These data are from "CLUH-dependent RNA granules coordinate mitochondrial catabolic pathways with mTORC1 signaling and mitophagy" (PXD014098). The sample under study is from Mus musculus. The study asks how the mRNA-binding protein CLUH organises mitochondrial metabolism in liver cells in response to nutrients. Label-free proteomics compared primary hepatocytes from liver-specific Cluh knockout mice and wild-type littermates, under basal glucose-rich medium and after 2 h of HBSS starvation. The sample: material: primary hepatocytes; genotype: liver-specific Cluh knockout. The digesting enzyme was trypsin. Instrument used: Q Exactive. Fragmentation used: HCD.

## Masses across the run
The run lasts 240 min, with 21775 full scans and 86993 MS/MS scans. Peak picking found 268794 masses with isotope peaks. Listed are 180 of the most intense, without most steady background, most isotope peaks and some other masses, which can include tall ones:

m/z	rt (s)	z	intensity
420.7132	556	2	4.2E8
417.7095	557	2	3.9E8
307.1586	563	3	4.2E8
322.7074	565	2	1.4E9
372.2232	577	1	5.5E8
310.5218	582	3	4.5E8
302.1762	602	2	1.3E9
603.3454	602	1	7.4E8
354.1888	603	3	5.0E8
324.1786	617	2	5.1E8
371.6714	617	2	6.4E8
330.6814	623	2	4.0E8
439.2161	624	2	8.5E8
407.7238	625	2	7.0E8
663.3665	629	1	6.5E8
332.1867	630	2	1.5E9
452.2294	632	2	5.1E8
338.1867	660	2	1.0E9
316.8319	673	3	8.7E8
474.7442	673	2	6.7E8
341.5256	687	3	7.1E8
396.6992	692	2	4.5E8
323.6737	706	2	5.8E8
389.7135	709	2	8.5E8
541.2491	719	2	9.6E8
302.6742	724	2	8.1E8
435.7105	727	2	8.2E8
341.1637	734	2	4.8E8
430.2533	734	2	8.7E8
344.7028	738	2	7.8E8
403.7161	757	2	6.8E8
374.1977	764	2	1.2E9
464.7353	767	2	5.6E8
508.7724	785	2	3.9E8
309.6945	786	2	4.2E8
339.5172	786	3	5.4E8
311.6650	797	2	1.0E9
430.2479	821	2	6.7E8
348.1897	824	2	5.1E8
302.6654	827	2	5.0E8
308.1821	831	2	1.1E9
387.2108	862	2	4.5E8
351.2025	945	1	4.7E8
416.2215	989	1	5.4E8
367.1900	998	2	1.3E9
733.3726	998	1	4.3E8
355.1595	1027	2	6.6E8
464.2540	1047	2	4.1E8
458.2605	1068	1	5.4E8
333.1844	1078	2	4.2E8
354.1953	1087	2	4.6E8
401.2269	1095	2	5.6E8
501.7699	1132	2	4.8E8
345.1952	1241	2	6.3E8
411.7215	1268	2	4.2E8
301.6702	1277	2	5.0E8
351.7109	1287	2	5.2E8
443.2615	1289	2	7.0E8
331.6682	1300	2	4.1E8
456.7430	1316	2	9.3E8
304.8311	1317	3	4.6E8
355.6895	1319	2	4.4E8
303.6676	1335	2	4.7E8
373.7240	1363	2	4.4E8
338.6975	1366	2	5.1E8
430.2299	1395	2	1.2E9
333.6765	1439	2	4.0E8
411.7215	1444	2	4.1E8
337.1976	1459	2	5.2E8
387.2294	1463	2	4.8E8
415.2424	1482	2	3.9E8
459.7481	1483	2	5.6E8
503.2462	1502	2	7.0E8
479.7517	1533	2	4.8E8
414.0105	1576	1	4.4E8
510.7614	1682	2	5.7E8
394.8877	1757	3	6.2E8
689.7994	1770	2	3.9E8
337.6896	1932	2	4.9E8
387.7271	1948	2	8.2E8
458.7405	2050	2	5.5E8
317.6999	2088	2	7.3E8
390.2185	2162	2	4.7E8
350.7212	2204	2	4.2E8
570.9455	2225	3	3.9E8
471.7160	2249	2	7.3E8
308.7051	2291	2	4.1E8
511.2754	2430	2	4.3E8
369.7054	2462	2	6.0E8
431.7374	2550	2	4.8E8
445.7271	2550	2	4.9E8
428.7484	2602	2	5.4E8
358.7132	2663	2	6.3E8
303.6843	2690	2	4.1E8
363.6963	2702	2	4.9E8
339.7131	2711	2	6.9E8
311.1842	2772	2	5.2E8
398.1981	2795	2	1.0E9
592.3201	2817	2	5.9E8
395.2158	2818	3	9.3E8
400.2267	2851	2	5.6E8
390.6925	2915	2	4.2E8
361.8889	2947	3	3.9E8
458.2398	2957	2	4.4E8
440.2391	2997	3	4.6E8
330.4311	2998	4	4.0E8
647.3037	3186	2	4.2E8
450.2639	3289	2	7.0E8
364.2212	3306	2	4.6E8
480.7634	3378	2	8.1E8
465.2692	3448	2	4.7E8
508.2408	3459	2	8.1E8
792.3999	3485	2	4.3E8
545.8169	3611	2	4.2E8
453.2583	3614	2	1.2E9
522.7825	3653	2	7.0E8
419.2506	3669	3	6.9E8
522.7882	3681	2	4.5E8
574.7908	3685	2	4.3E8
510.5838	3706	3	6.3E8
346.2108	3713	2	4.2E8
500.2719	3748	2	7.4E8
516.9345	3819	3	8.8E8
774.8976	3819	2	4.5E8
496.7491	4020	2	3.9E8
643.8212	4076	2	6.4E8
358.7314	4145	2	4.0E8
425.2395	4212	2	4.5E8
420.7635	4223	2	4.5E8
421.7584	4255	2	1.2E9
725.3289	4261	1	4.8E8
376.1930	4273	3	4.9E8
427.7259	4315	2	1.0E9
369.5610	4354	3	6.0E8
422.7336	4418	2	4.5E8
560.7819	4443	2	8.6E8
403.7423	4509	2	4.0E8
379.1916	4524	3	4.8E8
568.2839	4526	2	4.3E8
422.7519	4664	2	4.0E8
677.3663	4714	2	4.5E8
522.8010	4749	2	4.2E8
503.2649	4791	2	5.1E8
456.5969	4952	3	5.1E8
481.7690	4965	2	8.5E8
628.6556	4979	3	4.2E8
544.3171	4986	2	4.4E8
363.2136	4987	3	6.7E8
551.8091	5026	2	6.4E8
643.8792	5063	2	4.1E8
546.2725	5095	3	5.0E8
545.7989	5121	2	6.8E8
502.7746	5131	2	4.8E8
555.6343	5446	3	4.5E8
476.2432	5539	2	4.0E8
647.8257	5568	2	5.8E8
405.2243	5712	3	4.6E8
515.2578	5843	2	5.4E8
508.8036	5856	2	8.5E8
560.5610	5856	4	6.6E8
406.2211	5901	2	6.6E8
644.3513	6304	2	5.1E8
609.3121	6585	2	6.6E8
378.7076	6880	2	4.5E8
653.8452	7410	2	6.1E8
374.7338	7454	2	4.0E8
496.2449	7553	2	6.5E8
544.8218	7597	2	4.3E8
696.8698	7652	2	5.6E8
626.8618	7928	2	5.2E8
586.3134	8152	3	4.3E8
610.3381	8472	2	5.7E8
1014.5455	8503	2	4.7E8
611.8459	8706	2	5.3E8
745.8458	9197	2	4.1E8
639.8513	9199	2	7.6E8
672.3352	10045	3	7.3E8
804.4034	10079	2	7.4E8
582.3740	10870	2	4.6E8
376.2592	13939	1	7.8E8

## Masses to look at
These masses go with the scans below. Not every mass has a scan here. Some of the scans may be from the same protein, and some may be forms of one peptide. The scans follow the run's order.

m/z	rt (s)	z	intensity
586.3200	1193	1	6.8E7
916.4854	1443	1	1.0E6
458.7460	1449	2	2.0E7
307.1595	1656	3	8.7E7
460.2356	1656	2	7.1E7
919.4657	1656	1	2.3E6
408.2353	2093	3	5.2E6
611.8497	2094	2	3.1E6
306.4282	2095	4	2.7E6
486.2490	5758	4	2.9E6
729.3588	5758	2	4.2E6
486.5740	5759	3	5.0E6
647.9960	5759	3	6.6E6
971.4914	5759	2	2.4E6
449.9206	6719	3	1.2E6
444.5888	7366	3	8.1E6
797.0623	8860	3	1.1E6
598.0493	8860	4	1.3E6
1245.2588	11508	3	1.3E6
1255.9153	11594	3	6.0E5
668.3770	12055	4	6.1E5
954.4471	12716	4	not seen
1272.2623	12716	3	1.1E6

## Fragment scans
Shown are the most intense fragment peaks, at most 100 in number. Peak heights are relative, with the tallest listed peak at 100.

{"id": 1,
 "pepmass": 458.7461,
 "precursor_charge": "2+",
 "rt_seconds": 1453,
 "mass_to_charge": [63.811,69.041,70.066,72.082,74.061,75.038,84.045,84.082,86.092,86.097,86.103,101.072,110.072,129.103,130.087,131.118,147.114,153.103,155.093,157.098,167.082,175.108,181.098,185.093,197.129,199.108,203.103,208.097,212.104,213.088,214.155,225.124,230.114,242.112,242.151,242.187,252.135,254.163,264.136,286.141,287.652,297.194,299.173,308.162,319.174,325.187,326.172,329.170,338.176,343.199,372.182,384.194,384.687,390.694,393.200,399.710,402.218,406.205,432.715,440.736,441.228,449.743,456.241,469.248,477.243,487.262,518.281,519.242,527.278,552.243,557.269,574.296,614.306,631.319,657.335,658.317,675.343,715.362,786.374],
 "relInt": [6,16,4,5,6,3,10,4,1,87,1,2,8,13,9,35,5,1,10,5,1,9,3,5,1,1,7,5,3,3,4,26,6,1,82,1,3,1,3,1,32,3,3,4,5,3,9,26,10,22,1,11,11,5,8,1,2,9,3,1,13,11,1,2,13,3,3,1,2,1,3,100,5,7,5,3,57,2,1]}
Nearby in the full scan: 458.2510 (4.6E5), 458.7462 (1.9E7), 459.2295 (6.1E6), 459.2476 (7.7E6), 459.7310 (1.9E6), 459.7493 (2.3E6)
Ranked matches:
* LQTPASGRS 0.99
Protein: Peroxiredoxin-like 2A (Prxl2a, Q9CYH2)
Ions assigned: 319.174: y3, 406.205: y4, 477.243: y5, 574.296: y6, 287.652: y6++, 675.343: y7, 338.176: y7++, 242.151: b2, 343.199: b3, 557.269: y6-NH3, 657.335: y7-H2O, 658.317: y7-NH3, 329.170: y7-H2O++, 786.374: y8-NH3, 393.200: y8-H2O++, 225.124: b2-NH3, 325.187: b3-H2O, 326.172: b3-NH3, 214.155: a2, 449.743: prec-H2O++, 181.098: int. TP-H2O, 199.108: int. TP, 212.104: int. QT-H2O, 230.114: int. QT, 70.066: Imm-P, 74.061: Imm-T, 84.045: Imm-Q-NH3, 86.097: Imm-L/I, 101.072: Imm-Q

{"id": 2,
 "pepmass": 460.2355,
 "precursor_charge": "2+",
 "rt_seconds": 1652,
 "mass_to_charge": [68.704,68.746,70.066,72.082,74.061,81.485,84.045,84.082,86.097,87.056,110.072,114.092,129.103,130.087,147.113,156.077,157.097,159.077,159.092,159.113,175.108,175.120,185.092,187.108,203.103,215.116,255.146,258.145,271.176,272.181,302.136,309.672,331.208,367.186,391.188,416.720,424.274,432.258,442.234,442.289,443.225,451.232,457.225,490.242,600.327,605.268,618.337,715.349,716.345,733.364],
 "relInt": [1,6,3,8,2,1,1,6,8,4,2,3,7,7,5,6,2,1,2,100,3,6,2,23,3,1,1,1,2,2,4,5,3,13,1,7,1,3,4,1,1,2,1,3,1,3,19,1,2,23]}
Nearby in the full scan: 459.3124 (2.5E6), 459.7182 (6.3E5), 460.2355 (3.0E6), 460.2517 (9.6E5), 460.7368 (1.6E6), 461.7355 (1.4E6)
Ranked matches:
* SVDWREK 0.99
Protein: Procathepsin L (Ctsl, P06797)
Ions assigned: 147.113: y1, 432.258: y3, 618.337: y4, 309.672: y4++, 733.364: y5, 367.186: y5++, 416.720: y6++, 187.108: b2, 302.136: b3, 129.103: y1-H2O, 130.087: y1-NH3, 258.145: y2-H2O, 600.327: y4-H2O, 715.349: y5-H2O, 716.345: y5-NH3, 159.113: a2, 451.232: prec-H2O++, 72.082: Imm-V, 84.045: Imm-E-H2O, 84.082: Imm-K-NH3, 159.092: Imm-W

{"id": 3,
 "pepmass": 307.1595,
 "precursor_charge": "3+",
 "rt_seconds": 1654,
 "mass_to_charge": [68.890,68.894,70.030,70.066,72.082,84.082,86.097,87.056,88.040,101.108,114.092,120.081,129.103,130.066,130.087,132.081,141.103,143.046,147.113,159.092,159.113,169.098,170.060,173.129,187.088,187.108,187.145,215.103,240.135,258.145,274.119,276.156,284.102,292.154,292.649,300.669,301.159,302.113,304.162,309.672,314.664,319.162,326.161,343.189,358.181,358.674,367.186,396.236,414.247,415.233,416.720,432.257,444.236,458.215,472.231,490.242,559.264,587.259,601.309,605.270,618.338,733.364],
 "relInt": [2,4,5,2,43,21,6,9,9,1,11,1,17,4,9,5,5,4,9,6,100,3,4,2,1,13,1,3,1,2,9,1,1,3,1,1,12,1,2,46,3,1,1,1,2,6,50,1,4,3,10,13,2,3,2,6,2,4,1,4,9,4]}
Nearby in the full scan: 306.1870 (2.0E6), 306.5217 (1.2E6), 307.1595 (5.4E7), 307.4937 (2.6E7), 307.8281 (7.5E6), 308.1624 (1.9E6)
The same neutral mass as scan 2, at another charge and at about the same time. Recurring here: scan 2's b2, y1, y3, y4, y4++, y5, y5++ and y6++.
Ranked matches:
* SVDWREK 0.99
Protein: Procathepsin L (Ctsl, P06797)
Ions assigned: 147.113: y1, 276.156: y2, 432.257: y3, 618.338: y4, 309.672: y4++, 733.364: y5, 367.186: y5++, 416.720: y6++, 187.108: b2, 129.103: y1-H2O, 130.087: y1-NH3, 258.145: y2-H2O, 414.247: y3-H2O, 415.233: y3-NH3, 601.309: y4-NH3, 300.669: y4-H2O++, 358.181: y5-H2O++, 358.674: y5-NH3++, 169.098: b2-H2O, 159.113: a2, 301.159: prec-H2O+++, 215.103: int. VD, 274.119: int. DW-CO, 302.113: int. DW, 343.189: int. WR, 458.215: int. DWR, 472.231: int. WRE, 587.259: int. DWRE, 72.082: Imm-V, 84.082: Imm-K-NH3, 88.040: Imm-D, 101.108: Imm-K, 159.092: Imm-W

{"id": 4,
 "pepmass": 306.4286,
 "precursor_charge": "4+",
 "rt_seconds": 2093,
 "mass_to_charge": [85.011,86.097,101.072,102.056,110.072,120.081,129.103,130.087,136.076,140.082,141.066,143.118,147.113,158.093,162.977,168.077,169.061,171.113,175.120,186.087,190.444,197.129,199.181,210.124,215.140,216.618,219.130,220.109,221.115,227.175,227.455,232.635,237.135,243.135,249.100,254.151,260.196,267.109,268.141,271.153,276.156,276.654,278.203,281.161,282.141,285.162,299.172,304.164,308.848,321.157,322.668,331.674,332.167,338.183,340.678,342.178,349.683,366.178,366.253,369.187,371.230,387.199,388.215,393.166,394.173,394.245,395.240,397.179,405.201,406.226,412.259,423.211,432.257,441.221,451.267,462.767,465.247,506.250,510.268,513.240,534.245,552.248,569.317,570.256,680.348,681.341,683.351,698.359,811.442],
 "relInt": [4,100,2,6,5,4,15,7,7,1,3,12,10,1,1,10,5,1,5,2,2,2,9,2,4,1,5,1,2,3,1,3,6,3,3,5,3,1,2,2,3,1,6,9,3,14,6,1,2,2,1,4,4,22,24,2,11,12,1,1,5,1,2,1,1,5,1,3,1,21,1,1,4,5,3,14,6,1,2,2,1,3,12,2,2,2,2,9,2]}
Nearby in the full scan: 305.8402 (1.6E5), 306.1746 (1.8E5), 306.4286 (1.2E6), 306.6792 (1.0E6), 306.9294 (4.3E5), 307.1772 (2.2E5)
Ranked matches:
* QGILLEHREK 0.99
Protein: Peroxiredoxin-like 2A (Prxl2a, Q9CYH2)
Ions assigned: 147.113: y1, 276.156: y2, 432.257: y3, 569.317: y4, 285.162: y4++, 190.444: y4+++, 698.359: y5, 349.683: y5++, 811.442: y6, 406.226: y6++, 271.153: y6+++, 462.767: y7++, 308.848: y7+++, 186.087: b2, 299.172: b3, 412.259: b4, 129.103: y1-H2O, 130.087: y1-NH3, 680.348: y5-H2O, 340.678: y5-H2O++, 168.077: b2-H2O, 169.061: b2-NH3, 281.161: b3-H2O, 394.245: b4-H2O, 101.072: a1, 158.093: a2, 143.118: int. GI-CO, 171.113: int. GI, 199.181: int. IL-CO, 215.140: int. LE-CO, 227.175: int. IL, 243.135: int. LE, 249.100: int. EH-H2O, 267.109: int. EH, 405.201: int. EHR-H2O, 423.211: int. EHR, 86.097: Imm-L/I, 102.056: Imm-E, 110.072: Imm-H

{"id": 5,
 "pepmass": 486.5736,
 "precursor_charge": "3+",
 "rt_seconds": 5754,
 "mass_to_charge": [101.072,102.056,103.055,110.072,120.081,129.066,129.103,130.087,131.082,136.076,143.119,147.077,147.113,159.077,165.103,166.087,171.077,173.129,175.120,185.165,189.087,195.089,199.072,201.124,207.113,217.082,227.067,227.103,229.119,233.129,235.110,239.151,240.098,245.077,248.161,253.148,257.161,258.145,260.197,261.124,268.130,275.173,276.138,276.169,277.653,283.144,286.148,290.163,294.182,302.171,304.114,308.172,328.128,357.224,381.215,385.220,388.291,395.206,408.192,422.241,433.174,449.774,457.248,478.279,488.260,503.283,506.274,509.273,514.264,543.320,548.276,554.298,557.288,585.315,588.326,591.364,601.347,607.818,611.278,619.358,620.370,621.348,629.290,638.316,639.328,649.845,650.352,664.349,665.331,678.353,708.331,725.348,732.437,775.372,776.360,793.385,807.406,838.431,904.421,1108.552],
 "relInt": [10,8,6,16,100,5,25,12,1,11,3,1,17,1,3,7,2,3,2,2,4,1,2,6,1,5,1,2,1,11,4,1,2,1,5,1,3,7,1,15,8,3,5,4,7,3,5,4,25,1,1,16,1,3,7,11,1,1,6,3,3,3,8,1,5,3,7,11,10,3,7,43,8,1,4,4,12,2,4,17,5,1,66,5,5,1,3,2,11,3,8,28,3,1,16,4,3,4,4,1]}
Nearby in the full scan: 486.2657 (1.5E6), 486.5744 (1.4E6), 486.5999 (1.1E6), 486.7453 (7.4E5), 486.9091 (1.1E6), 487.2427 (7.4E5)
Ranked matches:
* REVEDFQPYFK 0.99
Protein: Peroxiredoxin-like 2A (Prxl2a, Q9CYH2)
Ions assigned: 147.113: y1, 294.182: y2, 457.248: y3, 554.298: y4, 277.653: y4++, 385.220: b3, 514.264: b4, 629.290: b5, 776.360: b6, 904.421: b7, 129.103: y1-H2O, 130.087: y1-NH3, 276.169: y2-H2O, 665.331: y5-NH3, 611.278: b5-H2O, 357.224: a3, 201.124: int. EV-CO, 217.082: int. ED-CO, 227.067: int. ED-H2O, 229.119: int. EV, 233.129: int. PY-CO, 245.077: int. ED, 261.124: int. PY, 408.192: int. PYF, 101.072: Imm-Q, 102.056: Imm-E, 120.081: Imm-F, 136.076: Imm-Y
Apparently also in the isolation window: GIHPTIISESFQK (3+), giving 275.173: y2, 308.172: b3, 422.241: y3, 506.274: b5, 509.273: y4, 619.358: b6, 638.316: y5, 725.348: y6, 732.437: b7, 838.431: y7

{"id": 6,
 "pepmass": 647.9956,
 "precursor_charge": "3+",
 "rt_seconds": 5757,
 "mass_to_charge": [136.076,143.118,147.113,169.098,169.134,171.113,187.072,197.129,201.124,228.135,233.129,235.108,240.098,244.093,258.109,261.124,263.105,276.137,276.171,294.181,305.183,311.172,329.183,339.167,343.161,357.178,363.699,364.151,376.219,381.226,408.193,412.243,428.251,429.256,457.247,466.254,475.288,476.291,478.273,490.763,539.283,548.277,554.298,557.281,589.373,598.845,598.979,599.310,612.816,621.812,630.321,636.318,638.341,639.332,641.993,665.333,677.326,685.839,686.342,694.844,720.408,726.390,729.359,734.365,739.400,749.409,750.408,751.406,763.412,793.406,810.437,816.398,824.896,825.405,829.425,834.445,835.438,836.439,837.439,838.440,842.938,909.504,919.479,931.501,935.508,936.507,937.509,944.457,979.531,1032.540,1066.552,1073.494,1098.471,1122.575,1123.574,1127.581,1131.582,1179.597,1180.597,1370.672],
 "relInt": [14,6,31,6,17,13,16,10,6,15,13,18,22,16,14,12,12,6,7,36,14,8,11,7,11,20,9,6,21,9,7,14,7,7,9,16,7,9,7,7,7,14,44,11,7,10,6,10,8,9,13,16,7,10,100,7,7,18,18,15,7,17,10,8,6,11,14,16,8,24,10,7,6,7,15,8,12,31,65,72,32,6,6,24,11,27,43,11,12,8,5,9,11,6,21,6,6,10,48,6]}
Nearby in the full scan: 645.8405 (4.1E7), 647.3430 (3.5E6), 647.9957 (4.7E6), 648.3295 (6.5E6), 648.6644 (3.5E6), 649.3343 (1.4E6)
Relative to scan 5, the neutral mass is about 484.27 Da heavier. Recurring here: scan 5's y1, y2, y3 and y4.
Ranked matches:
* EQVKREVEDFQPYFK 0.99
Protein: Peroxiredoxin-like 2A (Prxl2a, Q9CYH2)
Ions assigned: 147.113: y1, 294.181: y2, 457.247: y3, 554.298: y4, 829.425: y6, 944.457: y7, 1073.494: y8, 729.359: y11++, 793.406: y12++, 842.938: y13++, 258.109: b2, 357.178: b3, 557.281: b9++, 694.844: b11++, 824.896: b13++, 276.171: y2-H2O, 665.333: y5-NH3, 240.098: b2-H2O, 339.167: b3-H2O, 490.763: b8-H2O++, 548.277: b9-H2O++, 621.812: b10-H2O++, 1370.672: b11-H2O, 685.839: b11-H2O++, 734.365: b12-H2O++, 816.398: b13-NH3++, 329.183: a3, 641.993: prec-H2O+++, 408.193: int. PYF, 136.076: Imm-Y, 686.342: b11-H2O++ 13C

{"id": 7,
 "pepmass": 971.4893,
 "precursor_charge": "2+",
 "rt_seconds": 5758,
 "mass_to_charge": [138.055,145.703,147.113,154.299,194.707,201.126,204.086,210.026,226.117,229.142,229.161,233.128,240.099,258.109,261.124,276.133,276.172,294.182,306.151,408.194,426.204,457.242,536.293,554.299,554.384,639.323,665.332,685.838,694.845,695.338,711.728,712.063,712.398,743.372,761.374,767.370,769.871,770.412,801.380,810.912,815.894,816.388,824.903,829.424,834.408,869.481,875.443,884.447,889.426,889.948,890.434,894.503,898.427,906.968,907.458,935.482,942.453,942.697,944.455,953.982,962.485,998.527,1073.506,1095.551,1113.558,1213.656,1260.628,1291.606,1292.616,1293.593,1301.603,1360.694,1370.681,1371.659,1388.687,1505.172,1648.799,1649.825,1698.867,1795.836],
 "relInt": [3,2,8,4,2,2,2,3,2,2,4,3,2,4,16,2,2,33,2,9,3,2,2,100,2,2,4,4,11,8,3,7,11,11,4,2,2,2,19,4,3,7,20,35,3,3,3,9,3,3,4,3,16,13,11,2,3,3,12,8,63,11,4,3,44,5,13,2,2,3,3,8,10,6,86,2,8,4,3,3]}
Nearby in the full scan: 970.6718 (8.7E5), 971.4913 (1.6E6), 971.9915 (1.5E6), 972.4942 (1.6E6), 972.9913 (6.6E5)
Same neutral mass as scan 6, at another charge and at about the same time. Recurring here: scan 6's b13++, y1, y2, y3, y4, y6, y7 and y8.
Ranked matches:
* EQVKREVEDFQPYFK 0.99
Protein: Peroxiredoxin-like 2A (Prxl2a, Q9CYH2)
Ions assigned: 147.113: y1, 294.182: y2, 457.242: y3, 554.299: y4, 829.424: y6, 944.455: y7, 1073.506: y8, 1301.603: y10, 906.968: y14++, 258.109: b2, 770.412: b6, 869.481: b7, 998.527: b8, 1113.558: b9, 1260.628: b10, 1388.687: b11, 694.845: b11++, 743.372: b12++, 1648.799: b13, 824.903: b13++, 898.427: b14++, 276.172: y2-H2O, 665.332: y5-NH3, 240.099: b2-H2O, 1095.551: b9-H2O, 1370.681: b11-H2O, 1371.659: b11-NH3, 685.838: b11-H2O++, 815.894: b13-H2O++, 816.388: b13-NH3++, 889.426: b14-H2O++, 1360.694: a11, 962.485: prec-H2O++, 226.117: int. QP, 233.128: int. PY-CO, 261.124: int. PY, 276.133: int. FQ, 408.194: int. PYF

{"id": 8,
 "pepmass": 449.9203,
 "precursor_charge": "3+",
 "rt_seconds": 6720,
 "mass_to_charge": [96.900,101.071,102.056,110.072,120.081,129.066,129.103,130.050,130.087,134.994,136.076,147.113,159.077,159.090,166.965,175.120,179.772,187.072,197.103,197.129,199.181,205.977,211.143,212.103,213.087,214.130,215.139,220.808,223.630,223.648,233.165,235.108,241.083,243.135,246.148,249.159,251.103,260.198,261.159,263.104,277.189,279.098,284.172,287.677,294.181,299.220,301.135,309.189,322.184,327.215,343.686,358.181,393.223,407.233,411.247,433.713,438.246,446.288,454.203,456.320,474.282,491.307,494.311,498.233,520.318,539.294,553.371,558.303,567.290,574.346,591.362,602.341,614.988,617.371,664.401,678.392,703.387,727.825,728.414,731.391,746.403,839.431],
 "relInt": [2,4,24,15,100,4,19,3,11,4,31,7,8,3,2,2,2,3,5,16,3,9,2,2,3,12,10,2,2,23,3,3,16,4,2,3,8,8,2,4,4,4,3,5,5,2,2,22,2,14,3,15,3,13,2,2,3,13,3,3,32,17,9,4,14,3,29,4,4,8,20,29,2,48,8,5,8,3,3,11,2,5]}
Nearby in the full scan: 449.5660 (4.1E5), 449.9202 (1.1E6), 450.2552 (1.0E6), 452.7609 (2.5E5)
Ranked matches:
* GRLFQEPLM[Oxidation]LK 0.99
Protein: Procathepsin L (Ctsl, P06797)
Ions assigned: 147.113: y1, 260.198: y2, 407.233: y3, 520.318: y4, 617.371: y5, 309.189: y5++, 214.130: b2, 327.215: b3, 474.282: b4, 602.341: b5, 731.391: b6, 129.103: y1-H2O, 130.087: y1-NH3, 456.320: y4-CH4SO, 553.371: y5-CH4SO, 277.189: y5-CH4SO++, 197.103: b2-NH3, 299.220: a3, 446.288: a4, 574.346: a5, 703.387: a6, 211.143: int. PL, 233.165: int. LF-CO, 261.159: int. LF, 358.181: int. PLM[Oxidation], 101.071: Imm-Q, 102.056: Imm-E, 120.081: Imm-F

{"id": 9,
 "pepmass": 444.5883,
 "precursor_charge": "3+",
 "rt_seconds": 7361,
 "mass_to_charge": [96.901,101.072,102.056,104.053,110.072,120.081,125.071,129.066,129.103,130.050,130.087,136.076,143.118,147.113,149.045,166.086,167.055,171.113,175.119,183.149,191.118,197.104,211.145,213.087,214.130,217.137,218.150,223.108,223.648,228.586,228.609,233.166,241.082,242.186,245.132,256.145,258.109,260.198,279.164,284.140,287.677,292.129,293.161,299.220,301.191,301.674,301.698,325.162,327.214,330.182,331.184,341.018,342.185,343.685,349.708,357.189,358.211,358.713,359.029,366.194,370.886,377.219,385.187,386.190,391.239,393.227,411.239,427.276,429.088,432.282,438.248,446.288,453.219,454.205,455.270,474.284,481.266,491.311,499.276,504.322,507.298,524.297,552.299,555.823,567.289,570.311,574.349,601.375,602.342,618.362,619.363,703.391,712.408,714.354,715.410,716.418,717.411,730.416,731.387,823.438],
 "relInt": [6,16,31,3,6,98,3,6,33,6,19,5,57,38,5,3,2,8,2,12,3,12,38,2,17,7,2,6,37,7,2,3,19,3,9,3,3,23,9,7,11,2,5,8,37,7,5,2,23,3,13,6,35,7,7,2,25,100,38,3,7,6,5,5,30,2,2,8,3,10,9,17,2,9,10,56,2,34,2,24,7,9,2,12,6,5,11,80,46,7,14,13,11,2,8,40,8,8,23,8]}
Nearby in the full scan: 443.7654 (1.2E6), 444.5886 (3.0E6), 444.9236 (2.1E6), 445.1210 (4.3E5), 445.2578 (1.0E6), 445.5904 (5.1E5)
Against scan 8, this peptide measures about 16.00 Da lighter. Recurring here: that scan's b2, b3, b4, b5, b6, y1 and y2. Moved by the same mass, divided by the ion's charge: scan 8's y3 to 391.239, y4 to 504.322, y5 to 601.375, y5++ to 301.191.
Ranked matches:
* GRLFQEPLMLK 0.99
Protein: Procathepsin L (Ctsl, P06797)
Ions assigned: 147.113: y1, 260.198: y2, 391.239: y3, 504.322: y4, 601.375: y5, 301.191: y5++, 730.416: y6, 214.130: b2, 327.214: b3, 474.284: b4, 602.342: b5, 301.674: b5++, 731.387: b6, 366.194: b6++, 129.103: y1-H2O, 130.087: y1-NH3, 242.186: y2-H2O, 712.408: y6-H2O, 197.104: b2-NH3, 293.161: b5-NH3++, 714.354: b6-NH3, 357.189: b6-H2O++, 299.220: a3, 446.288: a4, 574.349: a5, 703.391: a6, 342.185: int. PLM, 455.270: int. PLML, 101.072: Imm-Q, 102.056: Imm-E, 104.053: Imm-M, 120.081: Imm-F

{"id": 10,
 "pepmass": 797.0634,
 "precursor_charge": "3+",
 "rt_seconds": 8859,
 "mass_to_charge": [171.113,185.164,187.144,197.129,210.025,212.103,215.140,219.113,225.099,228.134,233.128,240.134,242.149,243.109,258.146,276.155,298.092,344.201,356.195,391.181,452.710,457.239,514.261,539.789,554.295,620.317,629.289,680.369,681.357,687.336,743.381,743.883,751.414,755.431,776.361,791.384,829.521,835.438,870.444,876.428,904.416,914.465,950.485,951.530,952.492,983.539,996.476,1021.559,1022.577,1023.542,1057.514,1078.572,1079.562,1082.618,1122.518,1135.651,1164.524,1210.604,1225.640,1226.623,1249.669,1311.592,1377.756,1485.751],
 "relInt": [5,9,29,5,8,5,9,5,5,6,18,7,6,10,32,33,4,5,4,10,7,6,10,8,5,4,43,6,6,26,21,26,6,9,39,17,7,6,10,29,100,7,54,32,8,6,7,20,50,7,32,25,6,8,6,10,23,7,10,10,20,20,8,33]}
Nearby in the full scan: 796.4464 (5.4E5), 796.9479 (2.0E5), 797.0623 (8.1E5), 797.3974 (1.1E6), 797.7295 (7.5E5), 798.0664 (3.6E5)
Relative to scan 5, this peptide measures about 931.47 Da heavier. Shared peaks include scan 5's b4, b5, b6 and b7. Shifted by that mass, divided by the ion's charge: that scan's y1 to 1078.572 (y9 here), y2 to 1225.640 (y10 here), y4 to 1485.751 (y12 here), y4++ to 743.381 (y12++ here).
Ranked matches:
* REVEDFQPYFKGEIFLDEK 0.99
Protein: Peroxiredoxin-like 2A (Prxl2a, Q9CYH2)
Ions assigned: 276.155: y2, 391.181: y3, 950.485: y8, 1078.572: y9, 539.789: y9++, 1225.640: y10, 1485.751: y12, 743.381: y12++, 514.261: b4, 629.289: b5, 776.361: b6, 904.416: b7, 452.710: b7++, 1164.524: b9, 1311.592: b10, 1057.514: b17++, 258.146: y2-H2O, 876.428: y7-NH3, 791.384: prec-NH3+++, 743.883: y12++ 13C

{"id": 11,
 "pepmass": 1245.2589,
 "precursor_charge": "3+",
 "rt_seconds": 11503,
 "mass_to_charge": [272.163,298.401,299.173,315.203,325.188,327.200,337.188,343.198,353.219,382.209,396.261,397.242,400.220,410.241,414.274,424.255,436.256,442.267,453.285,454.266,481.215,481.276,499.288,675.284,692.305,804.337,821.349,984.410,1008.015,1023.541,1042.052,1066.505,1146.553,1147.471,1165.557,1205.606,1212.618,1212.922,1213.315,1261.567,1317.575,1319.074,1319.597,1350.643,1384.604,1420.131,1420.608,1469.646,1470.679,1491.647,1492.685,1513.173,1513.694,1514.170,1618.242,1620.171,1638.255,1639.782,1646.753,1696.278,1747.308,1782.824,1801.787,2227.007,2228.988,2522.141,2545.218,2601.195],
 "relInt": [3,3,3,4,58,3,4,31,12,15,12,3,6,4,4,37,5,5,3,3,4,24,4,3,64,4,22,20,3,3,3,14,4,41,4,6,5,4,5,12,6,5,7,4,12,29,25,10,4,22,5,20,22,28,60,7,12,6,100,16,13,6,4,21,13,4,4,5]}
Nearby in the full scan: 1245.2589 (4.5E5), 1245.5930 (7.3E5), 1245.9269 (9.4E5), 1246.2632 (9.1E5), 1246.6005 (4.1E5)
Ranked matches:
* AVATVGPISVAMDASHPSLQFYSSGIYYEPNC[Carbamidomethyl]SSK 0.99
Protein: Procathepsin L (Ctsl, P06797)
Ions assigned: 481.215: y4, 692.305: y6, 821.349: y7, 984.410: y8, 1147.471: y9, 1317.575: y11, 1491.647: y13, 1801.787: y15, 2227.007: y19, 2522.141: y22, 1261.567: y22++, 1319.074: y23++, 1384.604: y24++, 1420.131: y25++, 1469.646: y26++, 1513.173: y27++, 1618.242: y29++, 1646.753: y30++, 1696.278: y31++, 343.198: b4, 442.267: b5, 499.288: b6, 1212.618: b13, 675.284: y6-NH3, 1638.255: y30-NH3++, 325.188: b4-H2O, 424.255: b5-H2O, 481.276: b6-H2O, 315.203: a4, 414.274: a5, 272.163: int. VAT, 397.242: int. PISV

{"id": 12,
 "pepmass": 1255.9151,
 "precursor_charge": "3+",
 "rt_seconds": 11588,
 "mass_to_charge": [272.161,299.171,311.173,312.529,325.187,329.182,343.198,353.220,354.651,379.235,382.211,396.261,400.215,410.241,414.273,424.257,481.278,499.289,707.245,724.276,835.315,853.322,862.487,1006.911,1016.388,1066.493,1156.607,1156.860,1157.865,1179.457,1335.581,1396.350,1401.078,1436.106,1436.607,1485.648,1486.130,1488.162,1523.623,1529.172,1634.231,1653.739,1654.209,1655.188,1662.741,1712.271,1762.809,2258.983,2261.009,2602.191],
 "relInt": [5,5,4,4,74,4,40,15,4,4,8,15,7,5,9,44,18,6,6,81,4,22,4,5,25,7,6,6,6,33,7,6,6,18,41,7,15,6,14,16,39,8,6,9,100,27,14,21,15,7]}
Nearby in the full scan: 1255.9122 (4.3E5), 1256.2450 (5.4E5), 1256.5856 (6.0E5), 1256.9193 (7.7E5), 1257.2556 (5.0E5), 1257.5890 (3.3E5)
Ranked matches:
* AVATVGPISVAM[Oxidation]DASHPSLQFYSSGIYYEP[Oxidation]NC[Carbamidomethyl]SSK 0.10
* AVATVGPISVAMDASHP[Oxidation]SLQFYSSGIYYEP[Oxidation]NC[Carbamidomethyl]SSK 0.10
* AVATVGPISVAM[Oxidation]DASH[Oxidation]PSLQFYSSGIYYEPNC[Carbamidomethyl]SSK 0.05
* AVATVGPISVAM[Oxidation]DASHP[Oxidation]SLQFYSSGIYYEPNC[Carbamidomethyl]SSK 0.05
Too few site-determining ions to place the modification firmly.
Protein: Procathepsin L (Ctsl, P06797), if the peptide is right
Ions assigned, taking the likeliest candidate: 354.651: y6++, 1436.106: y25++, 1485.648: y26++, 1529.172: y27++, 1634.231: y29++, 1662.741: y30++, 1712.271: y31++, 1762.809: y32++, 343.198: b4, 499.289: b6, 1653.739: y30-H2O++, 1654.209: y30-NH3++, 325.187: b4-H2O, 424.257: b5-H2O, 481.278: b6-H2O, 272.161: int. VAT, 311.173: int. SLQ-H2O, 329.182: int. SLQ, 1436.607: y25++ 13C

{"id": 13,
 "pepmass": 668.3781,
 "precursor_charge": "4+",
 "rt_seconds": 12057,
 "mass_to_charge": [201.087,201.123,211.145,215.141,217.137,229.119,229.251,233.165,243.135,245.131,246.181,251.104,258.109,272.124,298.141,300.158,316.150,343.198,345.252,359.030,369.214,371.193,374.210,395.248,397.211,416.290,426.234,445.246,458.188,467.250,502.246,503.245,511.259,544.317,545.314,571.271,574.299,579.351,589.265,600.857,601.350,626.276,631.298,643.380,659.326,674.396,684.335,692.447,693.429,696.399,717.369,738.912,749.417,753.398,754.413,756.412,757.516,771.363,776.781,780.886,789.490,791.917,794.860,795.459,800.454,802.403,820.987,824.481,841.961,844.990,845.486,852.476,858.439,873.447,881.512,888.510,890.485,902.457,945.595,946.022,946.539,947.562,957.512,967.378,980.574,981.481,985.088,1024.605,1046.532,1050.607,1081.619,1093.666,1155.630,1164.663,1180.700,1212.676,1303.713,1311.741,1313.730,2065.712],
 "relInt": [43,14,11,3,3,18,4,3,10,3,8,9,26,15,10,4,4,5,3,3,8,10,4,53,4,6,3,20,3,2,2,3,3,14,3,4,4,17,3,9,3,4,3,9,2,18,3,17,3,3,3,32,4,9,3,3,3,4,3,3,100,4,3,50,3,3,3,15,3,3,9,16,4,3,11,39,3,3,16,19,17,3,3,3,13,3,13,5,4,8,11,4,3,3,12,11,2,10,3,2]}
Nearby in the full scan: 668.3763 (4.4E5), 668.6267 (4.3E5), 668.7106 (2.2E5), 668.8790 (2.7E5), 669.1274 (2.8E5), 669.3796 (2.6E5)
Ranked matches:
* AEAADLMSLKPKLDELGVPLYAVVK 0.99
Protein: Peroxiredoxin-like 2A (Prxl2a, Q9CYH2)
Ions assigned: 246.181: y2, 345.252: y3, 416.290: y4, 579.351: y5, 692.447: y6, 789.490: y7, 395.248: y7++, 945.595: y9, 820.987: y15++, 985.088: y18++, 1050.607: y19++, 1164.663: y21++, 776.781: y21+++, 800.454: y22+++, 201.087: b2, 272.124: b3, 458.188: b5, 571.271: b6, 258.109: int. AAD, 300.158: int. ADL, 371.193: int. AADL, 374.210: int. PLY, 445.246: int. LMSL, 544.317: int. PLYAV, 643.380: int. PLYAVV, 696.399: int. PKLDEL

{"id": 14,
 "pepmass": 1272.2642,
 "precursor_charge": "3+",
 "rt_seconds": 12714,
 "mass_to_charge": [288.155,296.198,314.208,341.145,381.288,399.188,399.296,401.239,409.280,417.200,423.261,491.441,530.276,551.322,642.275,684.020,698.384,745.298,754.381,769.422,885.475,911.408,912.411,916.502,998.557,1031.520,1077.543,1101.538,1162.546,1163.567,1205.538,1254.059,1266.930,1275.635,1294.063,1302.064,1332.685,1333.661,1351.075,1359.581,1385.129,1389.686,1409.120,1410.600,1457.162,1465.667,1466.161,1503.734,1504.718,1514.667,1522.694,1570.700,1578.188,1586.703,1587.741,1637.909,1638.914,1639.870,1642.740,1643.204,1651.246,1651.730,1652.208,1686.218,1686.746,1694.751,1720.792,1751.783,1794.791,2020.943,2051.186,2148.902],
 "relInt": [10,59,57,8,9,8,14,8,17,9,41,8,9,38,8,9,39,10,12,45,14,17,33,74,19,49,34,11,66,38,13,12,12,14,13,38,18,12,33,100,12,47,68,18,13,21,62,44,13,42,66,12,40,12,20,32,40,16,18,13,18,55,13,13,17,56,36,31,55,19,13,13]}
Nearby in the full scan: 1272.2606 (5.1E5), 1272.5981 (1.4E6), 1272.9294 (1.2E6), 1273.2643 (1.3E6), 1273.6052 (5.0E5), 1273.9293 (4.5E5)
Ranked matches:
* LISLSEQNLVDC[Carbamidomethyl]SHAQGNQGC[Carbamidomethyl]NGGLMDFAFQYIK 0.99
Protein: Procathepsin L (Ctsl, P06797)
Ions assigned: 423.261: y3, 551.322: y4, 698.384: y5, 769.422: y6, 916.502: y7, 1031.520: y8, 1162.546: y9, 1275.635: y10, 1332.685: y11, 1389.686: y12, 1503.734: y13, 1720.792: y15, 1302.064: y23++, 1359.581: y24++, 1409.120: y25++, 1465.667: y26++, 1522.694: y27++, 1586.703: y28++, 1651.246: y29++, 1694.751: y30++, 1794.791: y32++, 314.208: b3, 885.475: b8, 998.557: b9, 1351.075: y24-NH3++, 1457.162: y26-NH3++, 1578.188: y28-NH3++, 1642.740: y29-NH3++, 1686.218: y30-NH3++, 296.198: b3-H2O, 409.280: b4-H2O, 1514.667: b28-H2O++, 288.155: int. SLS, 401.239: int. ISLS, 417.200: int. SLSE, 1466.161: y26++ 13C

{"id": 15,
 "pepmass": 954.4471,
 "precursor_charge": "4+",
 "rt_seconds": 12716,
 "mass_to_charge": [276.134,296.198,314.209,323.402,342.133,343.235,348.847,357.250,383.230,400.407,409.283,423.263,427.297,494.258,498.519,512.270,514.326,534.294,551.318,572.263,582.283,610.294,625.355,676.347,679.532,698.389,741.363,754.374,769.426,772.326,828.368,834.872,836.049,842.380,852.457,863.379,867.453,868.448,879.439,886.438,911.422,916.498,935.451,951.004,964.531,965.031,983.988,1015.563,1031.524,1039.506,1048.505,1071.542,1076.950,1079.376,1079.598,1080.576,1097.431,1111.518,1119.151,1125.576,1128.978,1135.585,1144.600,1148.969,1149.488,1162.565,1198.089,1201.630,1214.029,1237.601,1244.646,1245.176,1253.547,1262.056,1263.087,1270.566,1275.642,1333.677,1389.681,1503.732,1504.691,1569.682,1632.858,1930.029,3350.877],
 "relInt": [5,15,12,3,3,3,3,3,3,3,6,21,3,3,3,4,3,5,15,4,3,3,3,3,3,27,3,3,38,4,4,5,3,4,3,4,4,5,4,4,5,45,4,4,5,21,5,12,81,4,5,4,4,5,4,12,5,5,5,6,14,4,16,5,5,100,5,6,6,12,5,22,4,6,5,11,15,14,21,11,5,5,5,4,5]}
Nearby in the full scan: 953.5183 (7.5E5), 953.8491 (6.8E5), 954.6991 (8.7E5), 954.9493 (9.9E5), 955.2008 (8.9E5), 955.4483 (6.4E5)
The same neutral mass as scan 14, in a different charge state and at about the same time. Shared peaks include scan 14's y5, y6, y7, y8, y9, y10, y12 and y13.
Ranked matches:
* LISLSEQNLVDC[Carbamidomethyl]SHAQGNQGC[Carbamidomethyl]NGGLMDFAFQYIK 0.90
Protein: Procathepsin L (Ctsl, P06797)
Ions assigned: 423.263: y3, 551.318: y4, 698.389: y5, 769.426: y6, 916.498: y7, 1031.524: y8, 1162.565: y9, 1275.642: y10, 1389.681: y12, 1503.732: y13, 314.209: b3, 427.297: b4, 514.326: b5, 1270.566: b24++, 534.294: y4-NH3, 296.198: b3-H2O, 409.283: b4-H2O, 625.355: b6-H2O, 867.453: b8-H2O, 868.448: b8-NH3, 1079.598: b10-H2O, 1262.056: b24-NH3++, 276.134: int. FQ

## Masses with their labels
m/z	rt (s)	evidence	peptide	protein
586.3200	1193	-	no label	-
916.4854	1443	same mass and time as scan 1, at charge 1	LQTPASGRS	Prxl2a
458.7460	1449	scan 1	LQTPASGRS	Prxl2a
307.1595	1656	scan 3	SVDWREK	Ctsl
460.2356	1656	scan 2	SVDWREK	Ctsl
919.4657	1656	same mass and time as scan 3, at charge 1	SVDWREK	Ctsl
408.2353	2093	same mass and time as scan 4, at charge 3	QGILLEHREK	Prxl2a
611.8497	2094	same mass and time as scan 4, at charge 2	QGILLEHREK	Prxl2a
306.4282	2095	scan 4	QGILLEHREK	Prxl2a
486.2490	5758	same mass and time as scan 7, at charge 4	EQVKREVEDFQPYFK	Prxl2a
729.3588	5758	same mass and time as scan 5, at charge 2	REVEDFQPYFK	Prxl2a
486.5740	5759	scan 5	REVEDFQPYFK	Prxl2a
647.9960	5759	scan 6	EQVKREVEDFQPYFK	Prxl2a
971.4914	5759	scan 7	EQVKREVEDFQPYFK	Prxl2a
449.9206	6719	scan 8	GRLFQEPLM[Oxidation]LK	Ctsl
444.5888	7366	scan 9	GRLFQEPLMLK	Ctsl
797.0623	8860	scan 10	REVEDFQPYFKGEIFLDEK	Prxl2a
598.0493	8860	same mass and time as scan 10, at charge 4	REVEDFQPYFKGEIFLDEK	Prxl2a
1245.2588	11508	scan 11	AVATVGPISVAMDASHPSLQFYSSGIYYEPNC[Carbamidomethyl]SSK	Ctsl
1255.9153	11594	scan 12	AVATVGPISVAM[Oxidation]DASHPSLQFYSSGIYYEP[Oxidation]NC[Carbamidomethyl]SSK (only a guess)	Ctsl, if the peptide is right
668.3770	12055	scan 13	AEAADLMSLKPKLDELGVPLYAVVK	Prxl2a
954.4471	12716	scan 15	LISLSEQNLVDC[Carbamidomethyl]SHAQGNQGC[Carbamidomethyl]NGGLMDFAFQYIK	Ctsl
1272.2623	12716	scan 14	LISLSEQNLVDC[Carbamidomethyl]SHAQGNQGC[Carbamidomethyl]NGGLMDFAFQYIK	Ctsl

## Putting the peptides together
- Scans 1, 4, 5, 6, 7, 10 and 13: 6 peptides of Peroxiredoxin-like 2A (Prxl2a, Q9CYH2). These scans cover residues 79-126, 181-190 and 210-218 of its 218 residues.
- Scans 2, 3, 8, 9, 11, 14 and 15: 4 peptides of Procathepsin L (Ctsl, P06797). These scans cover residues 103-113, 117-123, 158-191 and 238-272 of its 334 residues. Scan 12 may belong here too.